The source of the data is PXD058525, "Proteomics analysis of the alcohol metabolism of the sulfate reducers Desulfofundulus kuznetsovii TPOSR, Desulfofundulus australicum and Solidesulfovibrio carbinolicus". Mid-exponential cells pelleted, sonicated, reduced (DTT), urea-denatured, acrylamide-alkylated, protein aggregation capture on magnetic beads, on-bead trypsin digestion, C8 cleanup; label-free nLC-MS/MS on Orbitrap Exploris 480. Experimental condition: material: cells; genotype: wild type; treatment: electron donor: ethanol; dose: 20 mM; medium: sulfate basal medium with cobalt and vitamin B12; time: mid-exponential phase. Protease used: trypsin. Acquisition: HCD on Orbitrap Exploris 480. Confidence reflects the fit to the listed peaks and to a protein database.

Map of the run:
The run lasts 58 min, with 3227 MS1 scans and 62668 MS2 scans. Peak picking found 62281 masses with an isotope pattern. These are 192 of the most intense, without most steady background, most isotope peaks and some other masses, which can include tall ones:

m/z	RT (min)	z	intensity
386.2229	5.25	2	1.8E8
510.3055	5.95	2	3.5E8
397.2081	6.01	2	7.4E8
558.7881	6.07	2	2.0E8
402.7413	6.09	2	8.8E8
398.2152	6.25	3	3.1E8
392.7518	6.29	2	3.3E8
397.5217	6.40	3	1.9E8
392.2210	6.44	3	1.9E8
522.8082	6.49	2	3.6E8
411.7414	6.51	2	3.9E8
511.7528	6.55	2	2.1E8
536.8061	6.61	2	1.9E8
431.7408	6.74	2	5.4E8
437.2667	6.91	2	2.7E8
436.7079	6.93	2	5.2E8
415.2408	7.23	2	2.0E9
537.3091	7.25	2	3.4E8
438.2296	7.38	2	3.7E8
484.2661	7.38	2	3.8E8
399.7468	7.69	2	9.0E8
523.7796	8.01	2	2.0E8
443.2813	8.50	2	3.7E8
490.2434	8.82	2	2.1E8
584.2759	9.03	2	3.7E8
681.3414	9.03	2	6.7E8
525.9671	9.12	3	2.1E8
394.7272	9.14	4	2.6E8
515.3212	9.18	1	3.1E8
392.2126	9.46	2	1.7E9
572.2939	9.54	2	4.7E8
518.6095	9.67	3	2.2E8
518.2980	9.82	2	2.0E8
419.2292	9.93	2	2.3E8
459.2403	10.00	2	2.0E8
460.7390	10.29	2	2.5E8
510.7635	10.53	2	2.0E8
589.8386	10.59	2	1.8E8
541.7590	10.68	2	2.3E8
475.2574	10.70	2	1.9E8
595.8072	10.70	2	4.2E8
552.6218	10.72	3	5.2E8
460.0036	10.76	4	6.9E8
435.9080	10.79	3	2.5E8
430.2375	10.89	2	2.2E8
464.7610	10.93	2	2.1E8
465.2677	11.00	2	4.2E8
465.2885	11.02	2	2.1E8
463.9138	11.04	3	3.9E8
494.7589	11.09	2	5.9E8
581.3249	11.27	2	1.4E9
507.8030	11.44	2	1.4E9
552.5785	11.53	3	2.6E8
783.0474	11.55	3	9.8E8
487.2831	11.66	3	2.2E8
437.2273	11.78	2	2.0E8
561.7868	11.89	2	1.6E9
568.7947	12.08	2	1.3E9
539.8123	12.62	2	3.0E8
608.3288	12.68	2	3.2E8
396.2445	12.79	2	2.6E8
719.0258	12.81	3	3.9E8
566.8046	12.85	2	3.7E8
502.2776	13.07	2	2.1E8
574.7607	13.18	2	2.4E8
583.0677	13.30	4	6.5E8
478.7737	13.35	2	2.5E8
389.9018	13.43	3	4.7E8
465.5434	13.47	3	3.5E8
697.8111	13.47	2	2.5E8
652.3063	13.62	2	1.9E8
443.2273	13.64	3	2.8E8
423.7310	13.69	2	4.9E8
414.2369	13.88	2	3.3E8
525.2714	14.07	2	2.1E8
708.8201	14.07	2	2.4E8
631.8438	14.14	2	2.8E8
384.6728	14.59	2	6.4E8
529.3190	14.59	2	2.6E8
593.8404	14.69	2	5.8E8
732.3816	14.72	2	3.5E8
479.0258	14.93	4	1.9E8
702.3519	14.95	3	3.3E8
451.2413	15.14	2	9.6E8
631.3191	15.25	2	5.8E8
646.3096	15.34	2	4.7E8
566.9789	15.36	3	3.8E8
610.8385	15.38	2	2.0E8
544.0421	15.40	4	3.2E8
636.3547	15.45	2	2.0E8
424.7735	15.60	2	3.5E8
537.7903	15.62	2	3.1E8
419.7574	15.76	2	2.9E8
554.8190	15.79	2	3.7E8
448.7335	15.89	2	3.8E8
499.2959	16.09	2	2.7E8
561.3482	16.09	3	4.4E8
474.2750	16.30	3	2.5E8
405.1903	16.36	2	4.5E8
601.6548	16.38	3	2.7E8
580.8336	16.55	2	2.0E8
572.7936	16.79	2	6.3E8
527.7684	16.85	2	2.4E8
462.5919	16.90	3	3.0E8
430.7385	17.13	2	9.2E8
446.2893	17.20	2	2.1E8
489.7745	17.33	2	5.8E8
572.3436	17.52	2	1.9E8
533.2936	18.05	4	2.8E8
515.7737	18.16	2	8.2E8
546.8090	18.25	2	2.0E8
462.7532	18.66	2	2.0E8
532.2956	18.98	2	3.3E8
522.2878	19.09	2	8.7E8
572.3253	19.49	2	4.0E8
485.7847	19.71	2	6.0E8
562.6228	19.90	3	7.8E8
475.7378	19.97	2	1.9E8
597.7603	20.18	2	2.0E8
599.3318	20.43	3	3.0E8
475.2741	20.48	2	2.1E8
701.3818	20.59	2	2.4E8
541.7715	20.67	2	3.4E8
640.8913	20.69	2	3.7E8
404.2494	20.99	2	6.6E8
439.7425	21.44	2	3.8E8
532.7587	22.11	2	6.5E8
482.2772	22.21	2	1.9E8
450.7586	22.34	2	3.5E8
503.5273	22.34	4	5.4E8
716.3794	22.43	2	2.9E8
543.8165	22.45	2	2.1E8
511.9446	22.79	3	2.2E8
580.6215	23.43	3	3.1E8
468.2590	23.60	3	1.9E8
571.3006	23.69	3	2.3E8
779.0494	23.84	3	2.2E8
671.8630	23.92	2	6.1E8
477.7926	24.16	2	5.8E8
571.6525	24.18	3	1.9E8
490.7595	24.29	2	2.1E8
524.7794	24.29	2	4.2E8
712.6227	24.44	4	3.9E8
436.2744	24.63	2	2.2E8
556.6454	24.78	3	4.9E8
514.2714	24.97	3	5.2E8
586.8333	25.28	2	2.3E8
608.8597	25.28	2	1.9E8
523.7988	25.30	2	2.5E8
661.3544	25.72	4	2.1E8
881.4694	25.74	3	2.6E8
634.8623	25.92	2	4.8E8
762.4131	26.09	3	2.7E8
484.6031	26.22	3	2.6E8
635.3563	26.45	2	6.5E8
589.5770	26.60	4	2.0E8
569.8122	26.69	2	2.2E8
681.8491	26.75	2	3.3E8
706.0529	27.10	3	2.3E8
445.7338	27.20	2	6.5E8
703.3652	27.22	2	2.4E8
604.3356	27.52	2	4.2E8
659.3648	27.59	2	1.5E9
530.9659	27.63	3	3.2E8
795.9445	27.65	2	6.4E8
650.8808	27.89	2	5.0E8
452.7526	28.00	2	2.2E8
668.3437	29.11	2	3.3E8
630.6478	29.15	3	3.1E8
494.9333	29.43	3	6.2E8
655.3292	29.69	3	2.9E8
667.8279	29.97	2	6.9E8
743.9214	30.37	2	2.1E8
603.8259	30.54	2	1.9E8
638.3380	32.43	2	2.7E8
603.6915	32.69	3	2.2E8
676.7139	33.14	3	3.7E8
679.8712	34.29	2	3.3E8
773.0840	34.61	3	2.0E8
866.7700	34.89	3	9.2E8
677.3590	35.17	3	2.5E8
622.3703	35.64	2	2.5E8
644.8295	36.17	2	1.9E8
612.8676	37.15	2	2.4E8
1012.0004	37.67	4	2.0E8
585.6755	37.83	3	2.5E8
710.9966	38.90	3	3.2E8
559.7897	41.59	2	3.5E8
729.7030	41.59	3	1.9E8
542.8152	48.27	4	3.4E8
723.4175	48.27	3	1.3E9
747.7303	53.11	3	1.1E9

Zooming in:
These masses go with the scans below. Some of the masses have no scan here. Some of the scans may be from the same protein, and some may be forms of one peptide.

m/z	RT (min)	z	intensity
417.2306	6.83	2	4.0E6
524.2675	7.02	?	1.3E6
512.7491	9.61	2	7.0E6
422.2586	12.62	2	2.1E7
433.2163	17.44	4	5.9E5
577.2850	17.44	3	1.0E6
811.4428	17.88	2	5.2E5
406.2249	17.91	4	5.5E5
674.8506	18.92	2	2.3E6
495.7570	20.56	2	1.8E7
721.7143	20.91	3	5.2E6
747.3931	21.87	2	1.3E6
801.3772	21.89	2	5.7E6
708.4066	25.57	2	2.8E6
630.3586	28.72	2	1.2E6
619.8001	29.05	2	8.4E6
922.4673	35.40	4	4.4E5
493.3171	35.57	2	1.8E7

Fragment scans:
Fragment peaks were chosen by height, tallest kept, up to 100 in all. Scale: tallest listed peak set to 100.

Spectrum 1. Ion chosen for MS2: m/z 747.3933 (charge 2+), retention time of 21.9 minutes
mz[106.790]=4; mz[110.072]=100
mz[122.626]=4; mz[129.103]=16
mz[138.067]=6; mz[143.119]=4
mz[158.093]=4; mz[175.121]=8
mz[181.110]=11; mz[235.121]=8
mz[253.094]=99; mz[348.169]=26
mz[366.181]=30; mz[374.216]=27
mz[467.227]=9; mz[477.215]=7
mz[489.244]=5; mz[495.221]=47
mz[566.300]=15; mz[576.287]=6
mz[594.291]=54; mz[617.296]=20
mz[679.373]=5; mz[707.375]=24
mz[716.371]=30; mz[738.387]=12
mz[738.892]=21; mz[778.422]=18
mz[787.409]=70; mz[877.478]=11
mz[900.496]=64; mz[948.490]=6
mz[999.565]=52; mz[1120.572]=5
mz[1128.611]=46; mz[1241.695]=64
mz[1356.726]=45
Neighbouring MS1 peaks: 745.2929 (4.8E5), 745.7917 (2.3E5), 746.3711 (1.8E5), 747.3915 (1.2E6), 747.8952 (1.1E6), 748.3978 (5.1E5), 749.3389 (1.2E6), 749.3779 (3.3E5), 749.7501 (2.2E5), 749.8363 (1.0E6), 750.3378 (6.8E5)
Best candidate: HDLEVIAVQDAAGR - 99%
From: Valine--tRNA ligase (valS, A0A4P6HFE9, Solidesulfovibrio carbinolicus)
Interpreted peaks: 110.072: Imm-H, 158.093: y1-17, 175.121: y1, 253.094: b2, 348.169: b3-18, 366.181: b3, 374.216: y4, 467.227: a4, 477.215: b4-18, 489.244: y5, 495.221: b4, 566.300: a5, 576.287: b5-18, 594.291: b5, 617.296: y6, 707.375: b6, 716.371: y7, 738.387: precursor-18^2+, 738.892: precursor-17^2+, 778.422: b7, 787.409: y8, 877.478: b8, 900.496: y9, 999.565: y10, 1120.572: b10, 1128.611: y11, 1241.695: y12, 1356.726: y13

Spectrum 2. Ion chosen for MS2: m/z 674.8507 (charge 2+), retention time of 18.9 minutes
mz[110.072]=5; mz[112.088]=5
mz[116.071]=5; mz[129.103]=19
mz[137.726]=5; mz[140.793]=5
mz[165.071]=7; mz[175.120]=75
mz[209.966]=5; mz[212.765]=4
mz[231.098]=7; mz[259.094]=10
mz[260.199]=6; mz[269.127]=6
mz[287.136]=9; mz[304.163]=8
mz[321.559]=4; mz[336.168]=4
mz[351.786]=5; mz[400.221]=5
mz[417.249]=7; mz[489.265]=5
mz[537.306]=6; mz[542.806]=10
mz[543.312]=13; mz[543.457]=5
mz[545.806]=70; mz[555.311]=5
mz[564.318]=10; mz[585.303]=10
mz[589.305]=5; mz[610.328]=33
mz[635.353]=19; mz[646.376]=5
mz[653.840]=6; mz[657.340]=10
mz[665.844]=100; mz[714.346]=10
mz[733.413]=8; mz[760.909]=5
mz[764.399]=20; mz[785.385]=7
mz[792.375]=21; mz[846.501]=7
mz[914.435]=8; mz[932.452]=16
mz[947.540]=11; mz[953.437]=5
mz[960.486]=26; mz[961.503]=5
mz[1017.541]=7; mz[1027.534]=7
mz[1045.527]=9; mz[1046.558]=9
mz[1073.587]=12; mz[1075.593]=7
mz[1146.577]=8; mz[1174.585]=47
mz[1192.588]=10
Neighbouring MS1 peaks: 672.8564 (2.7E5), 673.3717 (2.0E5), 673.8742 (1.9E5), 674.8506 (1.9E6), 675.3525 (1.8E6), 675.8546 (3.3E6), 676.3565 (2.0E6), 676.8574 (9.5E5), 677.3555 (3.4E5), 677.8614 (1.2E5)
Best candidate: EELGREAFIER - 99%
From: Valine--tRNA ligase (valS, A0A4P6HFE9, Solidesulfovibrio carbinolicus)
Interpreted peaks: 112.088: Imm-R-17, 175.120: y1, 231.098: a2, 259.094: b2, 287.136: y2-17, 304.163: y2, 400.221: y3-17, 417.249: y3, 489.265: y8^2+, 545.806: y9^2+, 564.318: y4, 585.303: b5, 610.328: y10^2+, 635.353: y5, 665.844: precursor-18^2+, 714.346: b6, 764.399: y6, 785.385: b7, 914.435: b8-18, 932.452: b8, 1027.534: b9-18, 1073.587: y9-17, 1174.585: b10

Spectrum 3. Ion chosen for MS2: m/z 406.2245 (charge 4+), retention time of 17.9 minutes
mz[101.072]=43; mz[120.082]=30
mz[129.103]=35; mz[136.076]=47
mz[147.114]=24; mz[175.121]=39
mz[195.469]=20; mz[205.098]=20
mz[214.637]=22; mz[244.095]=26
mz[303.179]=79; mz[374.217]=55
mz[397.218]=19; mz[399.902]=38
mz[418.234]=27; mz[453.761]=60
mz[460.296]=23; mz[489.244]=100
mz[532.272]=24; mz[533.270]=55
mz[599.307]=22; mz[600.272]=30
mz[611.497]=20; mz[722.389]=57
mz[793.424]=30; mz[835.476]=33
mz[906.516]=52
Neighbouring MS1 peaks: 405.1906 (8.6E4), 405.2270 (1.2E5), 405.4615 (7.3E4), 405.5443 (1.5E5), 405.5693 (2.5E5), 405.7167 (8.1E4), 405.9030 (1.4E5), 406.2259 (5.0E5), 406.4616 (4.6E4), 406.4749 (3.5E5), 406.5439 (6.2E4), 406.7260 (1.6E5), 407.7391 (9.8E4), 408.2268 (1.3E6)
Against scan 1, the neutral mass is about 128.10 Da heavier. Shared peaks include scan 1's y1, y4 and y5. Shifted by that mass: that scan's b5 to 722.389 (b6 here), b6 to 835.476 (b7 here), b7 to 906.516 (b8 here).
Best candidate: KHDLEVIAVQDAAGR - 99%
From: Valine--tRNA ligase (valS, A0A4P6HFE9, Solidesulfovibrio carbinolicus)
Interpreted peaks: 101.072: Imm-Q, 175.121: y1, 244.095: internal-QD, 303.179: y3, 374.217: y4, 418.234: b7^2+, 453.761: b8^2+, 489.244: y5, 600.272: y6-17, 722.389: b6, 835.476: b7, 906.516: b8

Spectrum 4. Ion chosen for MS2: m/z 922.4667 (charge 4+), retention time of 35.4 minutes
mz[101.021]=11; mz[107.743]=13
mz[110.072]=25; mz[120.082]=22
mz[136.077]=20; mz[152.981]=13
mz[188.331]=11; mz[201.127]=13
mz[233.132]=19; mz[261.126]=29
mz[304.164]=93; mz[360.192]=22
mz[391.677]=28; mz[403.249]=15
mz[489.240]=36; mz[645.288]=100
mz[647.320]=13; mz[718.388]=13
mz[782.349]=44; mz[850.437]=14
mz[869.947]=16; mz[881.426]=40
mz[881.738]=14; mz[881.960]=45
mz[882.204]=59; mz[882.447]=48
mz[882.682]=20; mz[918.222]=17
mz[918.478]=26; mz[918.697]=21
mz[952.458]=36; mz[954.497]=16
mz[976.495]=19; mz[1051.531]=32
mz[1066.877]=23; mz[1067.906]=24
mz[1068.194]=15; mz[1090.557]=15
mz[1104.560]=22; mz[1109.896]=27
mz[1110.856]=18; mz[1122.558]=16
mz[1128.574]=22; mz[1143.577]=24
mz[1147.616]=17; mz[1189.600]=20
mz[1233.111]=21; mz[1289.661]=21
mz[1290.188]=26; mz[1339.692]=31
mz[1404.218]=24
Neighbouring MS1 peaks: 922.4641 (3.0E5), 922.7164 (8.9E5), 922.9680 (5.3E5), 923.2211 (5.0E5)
Best candidate: YPVEGTDTFVTVATTRPETLLGDTAVAVHPEDER - 90%
From: Valine--tRNA ligase (valS, A0A4P6HFE9, Solidesulfovibrio carbinolicus)
Interpreted peaks: 110.072: Imm-H, 120.082: Imm-F, 136.077: Imm-Y, 201.127: internal-VT, 233.132: a2, 261.126: b2, 304.164: y2, 360.192: b3, 391.677: y6^2+, 489.240: b4, 645.288: y5, 647.320: b6, 782.349: y6, 869.947: b16^2+, 881.426: y7, 918.222: precursor-17^4+, 918.478: b17^2+, 952.458: y8, 1051.531: y9, 1066.877: y30^3+, 1104.560: y10-18, 1109.896: y31^3+, 1122.558: y10, 1128.574: b32^3+, 1189.600: y22^2+, 1289.661: y24^2+, 1404.218: y26-17^2+

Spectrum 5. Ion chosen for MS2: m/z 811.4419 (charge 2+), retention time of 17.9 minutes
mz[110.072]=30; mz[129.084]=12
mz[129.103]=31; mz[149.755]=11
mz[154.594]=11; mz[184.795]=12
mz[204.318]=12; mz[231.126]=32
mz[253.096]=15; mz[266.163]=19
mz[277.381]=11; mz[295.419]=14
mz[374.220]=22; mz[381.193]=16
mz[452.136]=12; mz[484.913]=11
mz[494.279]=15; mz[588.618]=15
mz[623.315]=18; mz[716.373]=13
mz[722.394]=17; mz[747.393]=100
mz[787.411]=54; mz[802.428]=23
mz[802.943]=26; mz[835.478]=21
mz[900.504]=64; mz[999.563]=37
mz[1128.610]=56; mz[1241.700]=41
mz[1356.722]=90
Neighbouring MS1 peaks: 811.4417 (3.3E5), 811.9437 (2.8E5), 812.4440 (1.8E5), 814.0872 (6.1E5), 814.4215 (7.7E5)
The same neutral mass as scan 3, in a different charge state and at about the same time. The peaks in common include that scan's b6, b7 and y4.
Best candidate: KHDLEVIAVQDAAGR - 99%
From: Valine--tRNA ligase (valS, A0A4P6HFE9, Solidesulfovibrio carbinolicus)
Interpreted peaks: 110.072: Imm-H, 253.096: internal-HD, 266.163: b2, 374.220: y4, 381.193: b3, 494.279: b4, 623.315: b5, 716.373: y7, 722.394: b6, 747.393: y14^2+, 787.411: y8, 802.428: precursor-18^2+, 802.943: precursor-17^2+, 835.478: b7, 900.504: y9, 999.563: y10, 1128.610: y11, 1241.700: y12, 1356.722: y13

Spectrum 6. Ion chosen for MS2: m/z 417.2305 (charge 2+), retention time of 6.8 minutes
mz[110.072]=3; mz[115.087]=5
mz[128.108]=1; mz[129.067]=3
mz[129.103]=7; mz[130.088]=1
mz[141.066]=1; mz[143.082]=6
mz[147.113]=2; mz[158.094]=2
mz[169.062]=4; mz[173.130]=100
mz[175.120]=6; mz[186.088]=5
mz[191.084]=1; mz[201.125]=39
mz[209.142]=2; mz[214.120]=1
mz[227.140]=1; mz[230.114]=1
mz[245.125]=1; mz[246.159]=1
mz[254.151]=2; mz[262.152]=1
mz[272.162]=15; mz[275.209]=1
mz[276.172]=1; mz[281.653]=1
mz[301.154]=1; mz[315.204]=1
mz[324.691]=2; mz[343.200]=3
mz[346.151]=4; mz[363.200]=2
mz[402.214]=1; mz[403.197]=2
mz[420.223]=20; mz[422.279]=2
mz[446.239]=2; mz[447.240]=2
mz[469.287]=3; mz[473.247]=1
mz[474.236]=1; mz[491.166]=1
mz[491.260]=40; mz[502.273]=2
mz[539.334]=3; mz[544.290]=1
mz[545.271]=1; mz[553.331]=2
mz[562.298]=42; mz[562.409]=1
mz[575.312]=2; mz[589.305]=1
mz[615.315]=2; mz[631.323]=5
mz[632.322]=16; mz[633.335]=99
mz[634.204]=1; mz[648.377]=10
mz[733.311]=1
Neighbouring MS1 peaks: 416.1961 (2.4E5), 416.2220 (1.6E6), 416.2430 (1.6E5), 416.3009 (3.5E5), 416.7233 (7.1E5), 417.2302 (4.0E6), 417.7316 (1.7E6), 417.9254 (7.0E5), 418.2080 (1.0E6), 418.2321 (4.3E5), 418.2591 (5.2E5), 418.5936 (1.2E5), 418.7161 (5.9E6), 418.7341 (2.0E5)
Best candidate: SLAAAGTSR - 99%
From: Valine--tRNA ligase (valS, A0A4P6HFE9, Solidesulfovibrio carbinolicus)
Interpreted peaks: 115.087: internal-AA-28, 129.067: internal-AG, 143.082: internal-AA, 158.094: y1-17, 173.130: a2, 175.120: y1, 201.125: b2, 214.120: internal-AAA, 230.114: internal-AGT, 245.125: y2-17, 254.151: b3-18, 262.152: y2, 272.162: b3, 281.653: y6^2+, 301.154: internal-AAGT, 315.204: a4, 343.200: b4, 363.200: y3, 402.214: y4-18, 403.197: y4-17, 420.223: y4, 473.247: y5-18, 474.236: y5-17, 491.260: y5, 544.290: y6-18, 545.271: y6-17, 562.298: y6, 633.335: y7

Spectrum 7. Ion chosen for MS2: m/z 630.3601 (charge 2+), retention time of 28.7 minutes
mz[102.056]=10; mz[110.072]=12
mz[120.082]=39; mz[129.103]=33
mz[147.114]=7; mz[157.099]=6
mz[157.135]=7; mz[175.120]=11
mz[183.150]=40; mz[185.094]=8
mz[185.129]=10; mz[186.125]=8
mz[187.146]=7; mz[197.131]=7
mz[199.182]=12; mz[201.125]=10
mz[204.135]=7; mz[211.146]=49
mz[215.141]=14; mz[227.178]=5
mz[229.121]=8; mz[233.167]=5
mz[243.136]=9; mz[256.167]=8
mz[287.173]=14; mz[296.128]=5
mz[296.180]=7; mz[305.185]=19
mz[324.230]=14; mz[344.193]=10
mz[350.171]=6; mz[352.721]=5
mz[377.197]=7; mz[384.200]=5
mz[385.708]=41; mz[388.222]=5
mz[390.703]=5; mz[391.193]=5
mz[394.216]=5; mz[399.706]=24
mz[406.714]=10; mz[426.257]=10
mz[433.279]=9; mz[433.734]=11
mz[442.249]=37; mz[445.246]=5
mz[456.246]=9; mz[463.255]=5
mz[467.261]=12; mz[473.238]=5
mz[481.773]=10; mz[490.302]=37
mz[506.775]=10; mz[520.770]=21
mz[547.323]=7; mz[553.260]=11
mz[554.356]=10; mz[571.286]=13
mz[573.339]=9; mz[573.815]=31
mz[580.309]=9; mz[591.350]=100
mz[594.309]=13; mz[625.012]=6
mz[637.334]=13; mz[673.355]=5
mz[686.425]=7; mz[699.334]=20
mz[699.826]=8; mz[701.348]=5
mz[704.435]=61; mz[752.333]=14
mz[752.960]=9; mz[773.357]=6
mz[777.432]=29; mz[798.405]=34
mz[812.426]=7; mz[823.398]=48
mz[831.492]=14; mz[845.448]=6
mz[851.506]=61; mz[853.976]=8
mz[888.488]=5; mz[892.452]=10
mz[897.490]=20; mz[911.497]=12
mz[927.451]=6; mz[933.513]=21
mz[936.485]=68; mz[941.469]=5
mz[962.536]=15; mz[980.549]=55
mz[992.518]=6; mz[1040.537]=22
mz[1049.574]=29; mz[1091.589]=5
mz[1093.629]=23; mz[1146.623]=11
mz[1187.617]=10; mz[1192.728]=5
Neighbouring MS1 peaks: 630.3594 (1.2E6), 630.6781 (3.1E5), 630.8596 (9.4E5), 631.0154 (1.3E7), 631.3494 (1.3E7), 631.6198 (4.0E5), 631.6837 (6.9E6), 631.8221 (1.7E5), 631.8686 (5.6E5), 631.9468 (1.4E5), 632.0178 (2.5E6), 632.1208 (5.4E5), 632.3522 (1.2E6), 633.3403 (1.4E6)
Best candidate: IPIIADAYVER - 99%
From: Valine--tRNA ligase (valS, A0A4P6HFE9, Solidesulfovibrio carbinolicus)
Interpreted peaks: 102.056: Imm-E, 175.120: y1, 183.150: a2, 211.146: b2, 324.230: b3, 573.815: y10^2+, 637.334: y5, 823.398: y7, 936.485: y8, 1049.574: y9, 1146.623: y10
Probably co-isolated: PSEKEQVLEFLTGKTGK (3+, m/z 631.02): 147.114: y1, 185.094: b2, 204.135: y2, 305.185: y3, 433.279: y4, 490.302: y5, 591.350: y6, 699.334: b6, 704.435: y7, 798.405: b7, 851.506: y8, 980.549: y9, 1040.537: b9, 1093.629: y10

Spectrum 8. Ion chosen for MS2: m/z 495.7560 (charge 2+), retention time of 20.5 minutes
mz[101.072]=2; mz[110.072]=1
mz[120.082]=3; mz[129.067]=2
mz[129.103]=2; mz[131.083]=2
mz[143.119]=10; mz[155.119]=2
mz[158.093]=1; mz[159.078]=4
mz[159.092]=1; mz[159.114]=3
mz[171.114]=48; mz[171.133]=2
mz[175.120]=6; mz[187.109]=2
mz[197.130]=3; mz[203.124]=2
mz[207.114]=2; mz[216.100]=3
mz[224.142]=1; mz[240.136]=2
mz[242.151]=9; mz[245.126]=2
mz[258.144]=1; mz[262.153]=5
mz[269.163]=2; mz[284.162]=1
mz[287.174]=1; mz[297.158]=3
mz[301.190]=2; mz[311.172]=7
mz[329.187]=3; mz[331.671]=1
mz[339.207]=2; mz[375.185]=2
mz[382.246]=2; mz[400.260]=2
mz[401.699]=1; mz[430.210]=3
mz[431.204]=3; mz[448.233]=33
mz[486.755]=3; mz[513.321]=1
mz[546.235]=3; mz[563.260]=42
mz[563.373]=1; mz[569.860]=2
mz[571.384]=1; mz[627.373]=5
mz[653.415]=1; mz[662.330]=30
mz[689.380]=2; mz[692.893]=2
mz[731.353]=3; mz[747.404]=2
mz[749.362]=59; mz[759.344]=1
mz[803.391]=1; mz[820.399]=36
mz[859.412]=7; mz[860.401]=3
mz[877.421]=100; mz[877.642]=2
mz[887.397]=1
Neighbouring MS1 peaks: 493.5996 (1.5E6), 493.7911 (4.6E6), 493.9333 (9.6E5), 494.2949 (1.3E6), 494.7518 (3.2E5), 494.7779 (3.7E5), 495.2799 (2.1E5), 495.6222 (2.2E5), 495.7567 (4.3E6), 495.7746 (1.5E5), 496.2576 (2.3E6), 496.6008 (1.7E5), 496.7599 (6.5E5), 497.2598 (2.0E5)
Best candidate: LGASVDWSR - 99%
From: Valine--tRNA ligase (valS, A0A4P6HFE9, Solidesulfovibrio carbinolicus)
Interpreted peaks: 101.072: internal-GA-28, 129.067: internal-GA, 131.083: internal-AS-28, 143.119: a2, 158.093: y1-17, 159.078: internal-AS, 159.092: Imm-W, 159.114: internal-SV-28, 171.114: b2, 175.120: y1, 187.109: internal-SV, 216.100: internal-GAS, 224.142: b3-18, 240.136: internal-ASV-18, 242.151: b3, 245.126: y2-17, 258.144: internal-ASV, 262.153: y2, 301.190: a4, 311.172: b4-18, 329.187: b4, 331.671: y5^2+, 375.185: y6^2+, 401.699: y7-18^2+, 430.210: y8-18^2+, 431.204: y3-17, 448.233: y3, 486.755: precursor-18^2+, 546.235: y4-17, 563.260: y4, 662.330: y5, 731.353: y6-18, 749.362: y6, 820.399: y7, 859.412: y8-18, 860.401: y8-17, 877.421: y8

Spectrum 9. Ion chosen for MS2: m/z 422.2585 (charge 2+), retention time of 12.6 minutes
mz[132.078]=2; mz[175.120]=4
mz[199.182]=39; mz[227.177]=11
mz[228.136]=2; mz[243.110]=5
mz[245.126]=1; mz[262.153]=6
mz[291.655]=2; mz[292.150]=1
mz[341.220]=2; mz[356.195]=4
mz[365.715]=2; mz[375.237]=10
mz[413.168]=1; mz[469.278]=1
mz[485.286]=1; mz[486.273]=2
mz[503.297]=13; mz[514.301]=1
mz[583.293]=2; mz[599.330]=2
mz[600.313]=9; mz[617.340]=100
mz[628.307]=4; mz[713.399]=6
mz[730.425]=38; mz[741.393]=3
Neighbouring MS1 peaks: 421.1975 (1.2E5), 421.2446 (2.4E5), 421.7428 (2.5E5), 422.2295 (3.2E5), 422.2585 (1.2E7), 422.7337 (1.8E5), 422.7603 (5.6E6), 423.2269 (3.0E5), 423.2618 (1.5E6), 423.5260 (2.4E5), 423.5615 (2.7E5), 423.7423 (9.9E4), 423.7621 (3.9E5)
Best candidate: ILNQISR - 99%
From: Valine--tRNA ligase (valS, A0A4P6HFE9, Solidesulfovibrio carbinolicus)
Interpreted peaks: 175.120: y1, 199.182: a2, 227.177: b2, 228.136: internal-LN, 243.110: internal-NQ, 245.126: y2-17, 262.153: y2, 341.220: b3, 356.195: internal-LNQ, 365.715: y6^2+, 375.237: y3, 469.278: b4, 485.286: y4-18, 486.273: y4-17, 503.297: y4, 599.330: y5-18, 600.313: y5-17, 617.340: y5, 713.399: y6-17, 730.425: y6

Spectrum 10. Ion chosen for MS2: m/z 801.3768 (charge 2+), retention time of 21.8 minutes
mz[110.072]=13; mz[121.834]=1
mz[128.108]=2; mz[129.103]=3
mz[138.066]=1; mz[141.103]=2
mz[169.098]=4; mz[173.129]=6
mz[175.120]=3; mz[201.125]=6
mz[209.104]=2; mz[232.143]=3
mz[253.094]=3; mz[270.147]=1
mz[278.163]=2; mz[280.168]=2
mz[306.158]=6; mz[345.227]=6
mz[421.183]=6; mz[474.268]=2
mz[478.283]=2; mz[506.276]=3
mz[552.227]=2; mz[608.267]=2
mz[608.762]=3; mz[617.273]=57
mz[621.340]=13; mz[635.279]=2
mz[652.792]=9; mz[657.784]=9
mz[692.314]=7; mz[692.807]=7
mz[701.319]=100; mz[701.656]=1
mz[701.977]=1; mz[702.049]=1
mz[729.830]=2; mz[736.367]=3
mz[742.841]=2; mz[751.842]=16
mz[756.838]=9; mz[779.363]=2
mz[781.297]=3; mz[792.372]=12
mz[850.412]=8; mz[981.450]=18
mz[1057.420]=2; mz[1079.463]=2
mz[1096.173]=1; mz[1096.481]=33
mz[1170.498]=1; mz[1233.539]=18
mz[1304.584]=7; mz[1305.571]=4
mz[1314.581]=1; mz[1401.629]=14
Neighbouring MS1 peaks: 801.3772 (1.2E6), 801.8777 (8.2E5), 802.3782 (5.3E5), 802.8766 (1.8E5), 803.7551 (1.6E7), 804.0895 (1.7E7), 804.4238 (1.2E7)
Best candidate: VTPAHDMNDFELGR - 99%
From: Valine--tRNA ligase (valS, A0A4P6HFE9, Solidesulfovibrio carbinolicus)
Interpreted peaks: 110.072: Imm-H, 141.103: internal-PA-28, 169.098: internal-PA, 173.129: a2, 175.120: y1, 201.125: b2, 209.104: internal-AH, 232.143: y2, 253.094: internal-HD, 270.147: internal-TPA, 280.168: b3-18, 306.158: internal-PAH, 345.227: y3, 421.183: internal-PAHD, 474.268: y4, 478.283: a5, 506.276: b5, 552.227: internal-PAHDM, 608.267: y10-18^2+, 608.762: y10-17^2+, 617.273: y10^2+, 621.340: y5, 652.792: y11^2+, 692.314: y12-18^2+, 692.807: y12-17^2+, 701.319: y12^2+, 736.367: y6, 742.841: y13-18^2+, 751.842: y13^2+, 792.372: precursor-18^2+, 850.412: y7, 981.450: y8, 1096.481: y9, 1233.539: y10, 1304.584: y11, 1401.629: y12

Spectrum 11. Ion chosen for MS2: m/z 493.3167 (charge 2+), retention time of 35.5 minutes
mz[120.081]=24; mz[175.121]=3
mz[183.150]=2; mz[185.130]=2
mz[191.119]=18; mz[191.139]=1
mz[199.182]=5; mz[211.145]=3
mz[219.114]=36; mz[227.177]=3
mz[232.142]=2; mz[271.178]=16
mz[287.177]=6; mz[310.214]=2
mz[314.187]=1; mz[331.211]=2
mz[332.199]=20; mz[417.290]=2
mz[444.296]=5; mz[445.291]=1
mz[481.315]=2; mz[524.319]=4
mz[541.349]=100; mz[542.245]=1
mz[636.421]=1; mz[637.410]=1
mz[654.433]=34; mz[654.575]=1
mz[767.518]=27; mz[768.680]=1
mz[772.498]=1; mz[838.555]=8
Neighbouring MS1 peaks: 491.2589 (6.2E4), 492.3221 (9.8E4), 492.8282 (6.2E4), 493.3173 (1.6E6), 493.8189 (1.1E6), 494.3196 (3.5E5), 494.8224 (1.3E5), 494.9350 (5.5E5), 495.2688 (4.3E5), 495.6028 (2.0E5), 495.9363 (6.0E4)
Best candidate: FAILPLVGR - 99%
From: Valine--tRNA ligase (valS, A0A4P6HFE9, Solidesulfovibrio carbinolicus)
Interpreted peaks: 120.081: Imm-F, 175.121: y1, 183.150: internal-LP-28, 185.130: internal-AI, 191.119: a2, 199.182: internal-IL-28, 211.145: internal-LP, 219.114: b2, 227.177: internal-IL, 232.142: y2, 271.178: y5^2+, 310.214: internal-PLV, 314.187: b3-18, 331.211: y3, 332.199: b3, 444.296: y4, 541.349: y5, 637.410: b6-18, 654.433: y6, 767.518: y7, 838.555: y8

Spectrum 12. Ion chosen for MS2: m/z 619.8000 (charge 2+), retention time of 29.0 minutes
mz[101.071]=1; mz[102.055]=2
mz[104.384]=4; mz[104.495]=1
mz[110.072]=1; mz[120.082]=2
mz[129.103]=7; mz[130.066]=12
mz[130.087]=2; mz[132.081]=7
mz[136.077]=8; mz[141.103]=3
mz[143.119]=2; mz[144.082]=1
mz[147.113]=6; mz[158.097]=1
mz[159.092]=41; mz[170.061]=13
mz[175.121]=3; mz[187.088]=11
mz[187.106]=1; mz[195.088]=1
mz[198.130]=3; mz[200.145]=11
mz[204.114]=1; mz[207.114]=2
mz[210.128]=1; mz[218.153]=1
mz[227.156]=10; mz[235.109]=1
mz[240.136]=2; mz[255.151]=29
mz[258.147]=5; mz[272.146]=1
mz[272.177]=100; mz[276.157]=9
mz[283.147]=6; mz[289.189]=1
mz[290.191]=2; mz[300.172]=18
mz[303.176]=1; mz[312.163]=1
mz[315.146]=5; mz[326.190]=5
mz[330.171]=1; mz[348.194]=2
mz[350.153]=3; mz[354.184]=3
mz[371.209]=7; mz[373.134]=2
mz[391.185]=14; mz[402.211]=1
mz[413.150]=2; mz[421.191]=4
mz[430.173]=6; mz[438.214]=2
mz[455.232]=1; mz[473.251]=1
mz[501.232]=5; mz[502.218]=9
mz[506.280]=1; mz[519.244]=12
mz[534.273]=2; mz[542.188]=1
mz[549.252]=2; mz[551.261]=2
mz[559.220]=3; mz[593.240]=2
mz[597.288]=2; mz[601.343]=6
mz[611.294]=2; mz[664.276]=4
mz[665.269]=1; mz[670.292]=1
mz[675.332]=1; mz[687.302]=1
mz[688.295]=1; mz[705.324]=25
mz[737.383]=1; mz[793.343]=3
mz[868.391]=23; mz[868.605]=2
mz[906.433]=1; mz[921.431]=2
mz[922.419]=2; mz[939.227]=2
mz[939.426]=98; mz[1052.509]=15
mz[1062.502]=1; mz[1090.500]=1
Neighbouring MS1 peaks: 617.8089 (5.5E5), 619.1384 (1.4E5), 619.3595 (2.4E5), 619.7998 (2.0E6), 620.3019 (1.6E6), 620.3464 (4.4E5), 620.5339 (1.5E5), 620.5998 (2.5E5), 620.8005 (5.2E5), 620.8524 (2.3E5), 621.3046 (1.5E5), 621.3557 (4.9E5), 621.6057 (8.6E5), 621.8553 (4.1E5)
Best candidate: WIAYWQDEK - 99%
From: Valine--tRNA ligase (valS, A0A4P6HFE9, Solidesulfovibrio carbinolicus)
Interpreted peaks: 101.071: Imm-Q, 102.055: Imm-E, 129.103: y1-18, 130.087: y1-17, 136.077: Imm-Y, 147.113: y1, 159.092: Imm-W, 207.114: internal-AY-28, 235.109: internal-AY, 258.147: y2-18, 272.177: a2, 276.157: y2, 300.172: b2, 315.146: internal-WQ, 348.194: internal-IAY, 350.153: internal-YW, 371.209: b3, 373.134: internal-QDE, 391.185: y3, 421.191: internal-AYW, 430.173: internal-WQD, 501.232: y4-18, 502.218: y4-17, 506.280: a4, 519.244: y4, 534.273: b4, 549.252: internal-AYWQ, 559.220: internal-WQDE, 593.240: internal-YWQD, 688.295: y5-17, 705.324: y5, 868.391: y6, 939.426: y7, 1052.509: y8

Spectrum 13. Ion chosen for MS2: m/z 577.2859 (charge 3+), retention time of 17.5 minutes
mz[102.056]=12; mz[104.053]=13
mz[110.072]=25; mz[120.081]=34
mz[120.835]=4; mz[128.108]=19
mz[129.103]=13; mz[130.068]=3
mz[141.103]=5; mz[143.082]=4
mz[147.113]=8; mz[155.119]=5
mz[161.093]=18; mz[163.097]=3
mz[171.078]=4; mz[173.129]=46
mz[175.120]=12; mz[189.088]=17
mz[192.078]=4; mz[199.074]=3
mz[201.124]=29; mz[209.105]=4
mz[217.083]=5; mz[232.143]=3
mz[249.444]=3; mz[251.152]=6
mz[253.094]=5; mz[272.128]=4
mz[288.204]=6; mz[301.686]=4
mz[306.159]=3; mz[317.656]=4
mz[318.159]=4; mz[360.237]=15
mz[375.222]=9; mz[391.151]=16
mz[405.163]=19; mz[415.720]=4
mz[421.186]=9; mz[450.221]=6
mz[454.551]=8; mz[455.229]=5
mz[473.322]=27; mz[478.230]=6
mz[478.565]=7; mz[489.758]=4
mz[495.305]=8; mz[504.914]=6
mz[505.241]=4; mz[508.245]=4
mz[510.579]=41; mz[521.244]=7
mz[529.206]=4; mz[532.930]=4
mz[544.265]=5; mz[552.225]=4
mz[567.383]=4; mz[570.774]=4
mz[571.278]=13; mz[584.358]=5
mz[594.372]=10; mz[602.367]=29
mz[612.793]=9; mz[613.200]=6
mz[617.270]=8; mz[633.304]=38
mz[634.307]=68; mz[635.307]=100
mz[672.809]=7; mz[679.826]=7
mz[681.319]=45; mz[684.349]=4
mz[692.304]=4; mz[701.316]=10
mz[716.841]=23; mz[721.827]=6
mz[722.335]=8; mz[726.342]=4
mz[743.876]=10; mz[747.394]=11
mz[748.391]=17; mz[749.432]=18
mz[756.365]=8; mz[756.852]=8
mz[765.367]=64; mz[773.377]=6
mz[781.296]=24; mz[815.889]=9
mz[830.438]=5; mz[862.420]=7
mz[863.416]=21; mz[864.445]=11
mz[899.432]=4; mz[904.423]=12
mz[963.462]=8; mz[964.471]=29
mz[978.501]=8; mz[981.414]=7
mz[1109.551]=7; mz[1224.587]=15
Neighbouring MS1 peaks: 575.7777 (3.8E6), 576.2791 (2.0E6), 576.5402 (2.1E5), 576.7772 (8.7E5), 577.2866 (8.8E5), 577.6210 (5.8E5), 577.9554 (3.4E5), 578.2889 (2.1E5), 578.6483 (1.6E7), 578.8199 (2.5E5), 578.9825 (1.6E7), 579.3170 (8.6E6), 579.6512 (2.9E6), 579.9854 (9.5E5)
Compared with scan 10, this peptide measures about 128.10 Da heavier. Shared peaks include that scan's b2. Shifted by that mass: that scan's y2 to 360.237 (y3 here), y3 to 473.322 (y4 here), y4 to 602.367 (y5 here), y5 to 749.432 (y6 here), y7 to 978.501 (y8 here).
Best candidate: VTPAHDMNDFELGRK - 99%
From: Valine--tRNA ligase (valS, A0A4P6HFE9, Solidesulfovibrio carbinolicus)
Interpreted peaks: 102.056: Imm-E, 104.053: Imm-M, 110.072: Imm-H, 120.081: Imm-F, 129.103: y1-18, 147.113: y1, 173.129: a2, 201.124: b2, 301.686: y5^2+, 306.159: internal-PAH, 360.237: y3, 375.222: y6^2+, 421.186: internal-PAHD, 473.322: y4, 478.230: y12^3+, 478.565: y12^3+ iso1, 489.758: y8^2+, 510.579: y13^3+, 544.265: y14^3+, 552.225: internal-PAHDM, 571.278: precursor-18^3+, 584.358: y5-18, 602.367: y5, 612.793: y10^2+, 672.809: y11-17^2+, 681.319: y11^2+, 716.841: y12^2+, 749.432: y6, 756.365: y13-18^2+, 756.852: y13-17^2+, 765.367: y13^2+, 815.889: y14^2+, 978.501: y8, 981.414: b9, 1109.551: y9, 1224.587: y10

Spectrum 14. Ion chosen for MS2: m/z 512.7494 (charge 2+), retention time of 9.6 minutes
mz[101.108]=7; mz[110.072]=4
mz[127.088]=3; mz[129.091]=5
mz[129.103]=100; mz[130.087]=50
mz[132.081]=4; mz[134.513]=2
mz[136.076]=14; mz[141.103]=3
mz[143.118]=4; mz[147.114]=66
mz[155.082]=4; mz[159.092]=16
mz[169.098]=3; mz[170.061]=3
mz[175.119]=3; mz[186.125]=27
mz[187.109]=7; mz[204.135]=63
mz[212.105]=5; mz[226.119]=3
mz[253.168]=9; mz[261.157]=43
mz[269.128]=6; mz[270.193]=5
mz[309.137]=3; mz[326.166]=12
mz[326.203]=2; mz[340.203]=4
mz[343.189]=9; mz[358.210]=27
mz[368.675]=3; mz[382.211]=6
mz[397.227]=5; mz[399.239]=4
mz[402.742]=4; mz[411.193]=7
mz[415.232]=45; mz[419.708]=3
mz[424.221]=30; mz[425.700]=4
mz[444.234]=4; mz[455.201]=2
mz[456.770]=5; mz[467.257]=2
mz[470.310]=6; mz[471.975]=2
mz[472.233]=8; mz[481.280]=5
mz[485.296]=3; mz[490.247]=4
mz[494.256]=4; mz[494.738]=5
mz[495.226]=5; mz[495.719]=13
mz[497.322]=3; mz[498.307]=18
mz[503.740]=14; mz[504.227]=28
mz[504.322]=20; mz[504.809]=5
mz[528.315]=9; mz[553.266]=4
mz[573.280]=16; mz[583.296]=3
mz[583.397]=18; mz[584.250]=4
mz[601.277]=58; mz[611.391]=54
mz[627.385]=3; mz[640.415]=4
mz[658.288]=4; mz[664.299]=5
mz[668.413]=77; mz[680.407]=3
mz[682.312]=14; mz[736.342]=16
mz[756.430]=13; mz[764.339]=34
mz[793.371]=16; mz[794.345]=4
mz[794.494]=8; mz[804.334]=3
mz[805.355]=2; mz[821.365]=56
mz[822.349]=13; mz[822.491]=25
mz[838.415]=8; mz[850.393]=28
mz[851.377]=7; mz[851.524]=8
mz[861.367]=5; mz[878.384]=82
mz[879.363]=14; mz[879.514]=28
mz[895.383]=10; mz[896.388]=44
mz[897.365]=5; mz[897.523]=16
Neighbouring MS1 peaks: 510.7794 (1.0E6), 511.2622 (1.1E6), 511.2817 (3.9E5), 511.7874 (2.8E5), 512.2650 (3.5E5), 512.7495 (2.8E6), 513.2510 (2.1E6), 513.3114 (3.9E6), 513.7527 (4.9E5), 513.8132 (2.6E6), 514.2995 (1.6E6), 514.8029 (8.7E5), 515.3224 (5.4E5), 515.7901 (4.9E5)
Best candidate: WREEYGGK - 99%
From: Valine--tRNA ligase (valS, A0A4P6HFE9, Solidesulfovibrio carbinolicus)
Interpreted peaks: 101.108: Imm-K, 129.103: y1-18, 130.087: y1-17, 136.076: Imm-Y, 147.114: y1, 159.092: Imm-W, 186.125: y2-18, 187.109: y2-17, 204.135: y2, 261.157: y3, 326.166: b2-17, 343.189: b2, 411.193: y7-17^2+, 419.708: y7^2+, 424.221: y4, 444.234: a3, 472.233: b3, 503.740: precursor-18^2+, 553.266: y5, 573.280: a4, 584.250: b4-17, 601.277: b4, 664.299: y6-18, 682.312: y6, 736.342: a5, 764.339: b5, 793.371: a6, 804.334: b6-17, 821.365: b6, 838.415: y7, 850.393: a7, 878.384: b7
Probably co-isolated: IREVIGPGGK (2+, m/z 513.31): 270.193: b2, 358.210: y4, 399.239: b3, 415.232: y5, 498.307: b4, 528.315: y6, 611.391: b5, 627.385: y7, 668.413: b6, 756.430: y8, 822.491: b8, 879.514: b9

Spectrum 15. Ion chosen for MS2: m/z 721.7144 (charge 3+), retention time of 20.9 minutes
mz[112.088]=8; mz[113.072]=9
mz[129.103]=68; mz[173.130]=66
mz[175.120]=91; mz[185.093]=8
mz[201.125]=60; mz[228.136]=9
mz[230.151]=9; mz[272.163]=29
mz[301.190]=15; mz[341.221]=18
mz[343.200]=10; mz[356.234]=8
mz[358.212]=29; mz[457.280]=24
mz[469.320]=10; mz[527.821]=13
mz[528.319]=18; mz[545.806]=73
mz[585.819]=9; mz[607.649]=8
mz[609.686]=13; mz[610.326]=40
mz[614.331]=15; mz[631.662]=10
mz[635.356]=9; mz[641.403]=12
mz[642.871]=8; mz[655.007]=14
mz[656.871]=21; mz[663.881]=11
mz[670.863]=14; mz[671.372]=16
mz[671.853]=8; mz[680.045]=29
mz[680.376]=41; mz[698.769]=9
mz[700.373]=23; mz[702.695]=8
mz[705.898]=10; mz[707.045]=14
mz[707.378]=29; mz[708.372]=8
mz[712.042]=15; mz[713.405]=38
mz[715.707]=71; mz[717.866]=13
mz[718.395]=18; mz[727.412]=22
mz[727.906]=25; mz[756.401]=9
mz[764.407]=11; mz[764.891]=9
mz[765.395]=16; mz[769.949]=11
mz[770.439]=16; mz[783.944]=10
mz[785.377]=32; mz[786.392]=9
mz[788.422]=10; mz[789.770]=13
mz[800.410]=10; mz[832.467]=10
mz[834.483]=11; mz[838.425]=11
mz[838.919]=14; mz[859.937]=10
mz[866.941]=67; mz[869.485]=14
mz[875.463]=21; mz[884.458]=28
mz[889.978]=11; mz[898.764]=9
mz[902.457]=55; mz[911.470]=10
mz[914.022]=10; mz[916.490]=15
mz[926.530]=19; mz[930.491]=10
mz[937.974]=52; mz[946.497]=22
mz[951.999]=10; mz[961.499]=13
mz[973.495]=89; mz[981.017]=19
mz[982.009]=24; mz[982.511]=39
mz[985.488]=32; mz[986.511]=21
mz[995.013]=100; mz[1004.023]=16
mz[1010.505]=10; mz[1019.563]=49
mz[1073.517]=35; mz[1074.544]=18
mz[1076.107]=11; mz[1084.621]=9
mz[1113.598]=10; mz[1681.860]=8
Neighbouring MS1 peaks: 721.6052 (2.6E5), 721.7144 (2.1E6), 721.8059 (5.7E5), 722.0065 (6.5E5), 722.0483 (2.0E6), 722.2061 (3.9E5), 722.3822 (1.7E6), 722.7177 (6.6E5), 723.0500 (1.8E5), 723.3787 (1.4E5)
Against scan 2, the neutral mass is about 814.43 Da heavier. Shared peaks include scan 2's y1, y5, y6, y9^2+ and y10^2+. Shifted by that mass: scan 2's b2 to 1073.517 (b11 here).
Best candidate: SLAAAGTSREELGREAFIER - 99%
From: Valine--tRNA ligase (valS, A0A4P6HFE9, Solidesulfovibrio carbinolicus)
Interpreted peaks: 112.088: Imm-R-17, 173.130: a2, 175.120: y1, 201.125: b2, 272.163: b3, 343.200: b4, 545.806: y9^2+, 610.326: y10^2+, 635.356: y5, 655.007: y18^3+, 700.373: b14^2+, 715.707: precursor-18^3+, 764.407: y6, 764.891: b15^2+, 765.395: b15^2+ iso1, 800.410: b16^2+, 838.425: y14-17^2+, 838.919: y14-17^2+ iso1, 866.941: y15-17^2+, 875.463: y15^2+, 902.457: y16-17^2+, 930.491: b18^2+, 937.974: y17-17^2+, 946.497: y17^2+, 973.495: y18-17^2+, 982.009: y18^2+, 982.511: y18^2+ iso1, 995.013: b19^2+, 1073.517: b11

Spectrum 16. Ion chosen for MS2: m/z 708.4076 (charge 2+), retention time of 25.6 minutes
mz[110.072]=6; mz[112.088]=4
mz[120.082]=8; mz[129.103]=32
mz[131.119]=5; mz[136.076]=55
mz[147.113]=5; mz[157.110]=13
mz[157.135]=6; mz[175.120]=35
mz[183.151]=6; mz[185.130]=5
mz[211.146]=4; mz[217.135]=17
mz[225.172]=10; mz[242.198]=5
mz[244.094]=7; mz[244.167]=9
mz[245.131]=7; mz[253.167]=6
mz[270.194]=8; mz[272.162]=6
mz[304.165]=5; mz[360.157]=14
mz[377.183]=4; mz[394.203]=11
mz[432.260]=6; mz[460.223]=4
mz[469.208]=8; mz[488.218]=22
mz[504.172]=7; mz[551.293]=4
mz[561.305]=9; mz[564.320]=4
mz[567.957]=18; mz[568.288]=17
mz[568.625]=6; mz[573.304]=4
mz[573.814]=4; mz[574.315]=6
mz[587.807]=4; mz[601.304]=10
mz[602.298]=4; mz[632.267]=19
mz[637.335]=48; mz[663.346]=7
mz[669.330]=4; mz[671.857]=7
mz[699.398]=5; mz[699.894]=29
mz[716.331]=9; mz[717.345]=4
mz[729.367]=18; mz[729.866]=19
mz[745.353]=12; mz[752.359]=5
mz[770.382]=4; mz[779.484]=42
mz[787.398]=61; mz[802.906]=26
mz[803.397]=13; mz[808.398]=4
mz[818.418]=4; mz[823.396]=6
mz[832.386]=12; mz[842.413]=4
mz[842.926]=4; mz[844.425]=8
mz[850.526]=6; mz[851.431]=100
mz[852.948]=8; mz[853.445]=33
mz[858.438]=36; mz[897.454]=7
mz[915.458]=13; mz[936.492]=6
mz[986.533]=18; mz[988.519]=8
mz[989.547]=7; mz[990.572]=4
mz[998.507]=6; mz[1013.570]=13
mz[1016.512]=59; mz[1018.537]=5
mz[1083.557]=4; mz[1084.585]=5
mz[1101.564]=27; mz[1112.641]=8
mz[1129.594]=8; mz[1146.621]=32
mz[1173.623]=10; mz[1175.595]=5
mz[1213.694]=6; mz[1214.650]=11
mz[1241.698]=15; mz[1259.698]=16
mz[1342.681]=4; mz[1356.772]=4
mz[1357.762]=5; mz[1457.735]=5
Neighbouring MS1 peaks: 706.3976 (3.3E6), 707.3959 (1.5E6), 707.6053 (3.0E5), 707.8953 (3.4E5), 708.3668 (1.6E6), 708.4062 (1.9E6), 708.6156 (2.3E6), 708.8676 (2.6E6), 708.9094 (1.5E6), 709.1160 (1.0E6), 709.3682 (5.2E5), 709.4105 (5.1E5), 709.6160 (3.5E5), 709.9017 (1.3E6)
Relative to scan 7, the neutral mass is about 156.10 Da heavier. Shared peaks include scan 7's y1, y5, y7, y8, y10 and y10^2+.
Best candidate: RIPIIADAYVER - 99%
From: Valine--tRNA ligase (valS, A0A4P6HFE9, Solidesulfovibrio carbinolicus)
Interpreted peaks: 112.088: Imm-R-17, 136.076: Imm-Y, 157.110: y1-18, 175.120: y1, 242.198: a2, 253.167: b2-17, 270.194: b2, 304.165: y2, 460.223: y8-17^2+, 573.814: y10^2+, 637.335: y5, 699.398: precursor-18^2+, 699.894: precursor-17^2+, 752.359: y6, 779.484: b7, 823.396: y7, 850.526: b8, 936.492: y8, 1013.570: b9, 1112.641: b10, 1129.594: y10-17, 1146.621: y10, 1213.694: a11, 1241.698: b11, 1259.698: y11

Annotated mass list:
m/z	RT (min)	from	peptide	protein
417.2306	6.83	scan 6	SLAAAGTSR	valS
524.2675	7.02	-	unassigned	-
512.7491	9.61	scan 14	WREEYGGK	valS
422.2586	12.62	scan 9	ILNQISR	valS
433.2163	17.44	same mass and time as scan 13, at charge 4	VTPAHDMNDFELGRK	valS
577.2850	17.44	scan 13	VTPAHDMNDFELGRK	valS
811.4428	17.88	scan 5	KHDLEVIAVQDAAGR	valS
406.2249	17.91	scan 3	KHDLEVIAVQDAAGR	valS
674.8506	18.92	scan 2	EELGREAFIER	valS
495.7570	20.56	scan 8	LGASVDWSR	valS
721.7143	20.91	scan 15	SLAAAGTSREELGREAFIER	valS
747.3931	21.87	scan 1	HDLEVIAVQDAAGR	valS
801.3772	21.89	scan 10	VTPAHDMNDFELGR	valS
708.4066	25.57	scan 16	RIPIIADAYVER	valS
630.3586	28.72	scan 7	IPIIADAYVER	valS
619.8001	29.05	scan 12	WIAYWQDEK	valS
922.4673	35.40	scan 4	YPVEGTDTFVTVATTRPETLLGDTAVAVHPEDER	valS
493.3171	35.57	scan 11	FAILPLVGR	valS

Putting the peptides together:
- Scans 1, 2, 3, 4, 5, 6, 7, 8, 9, 10, 11, 12, 13, 14, 15 and 16: 15 peptides of Valine--tRNA ligase (valS, A0A4P6HFE9, Solidesulfovibrio carbinolicus). These scans cover residues 19-27, 98-117, 121-144, 206-239, 247-267 and 276-304 of its 888 residues.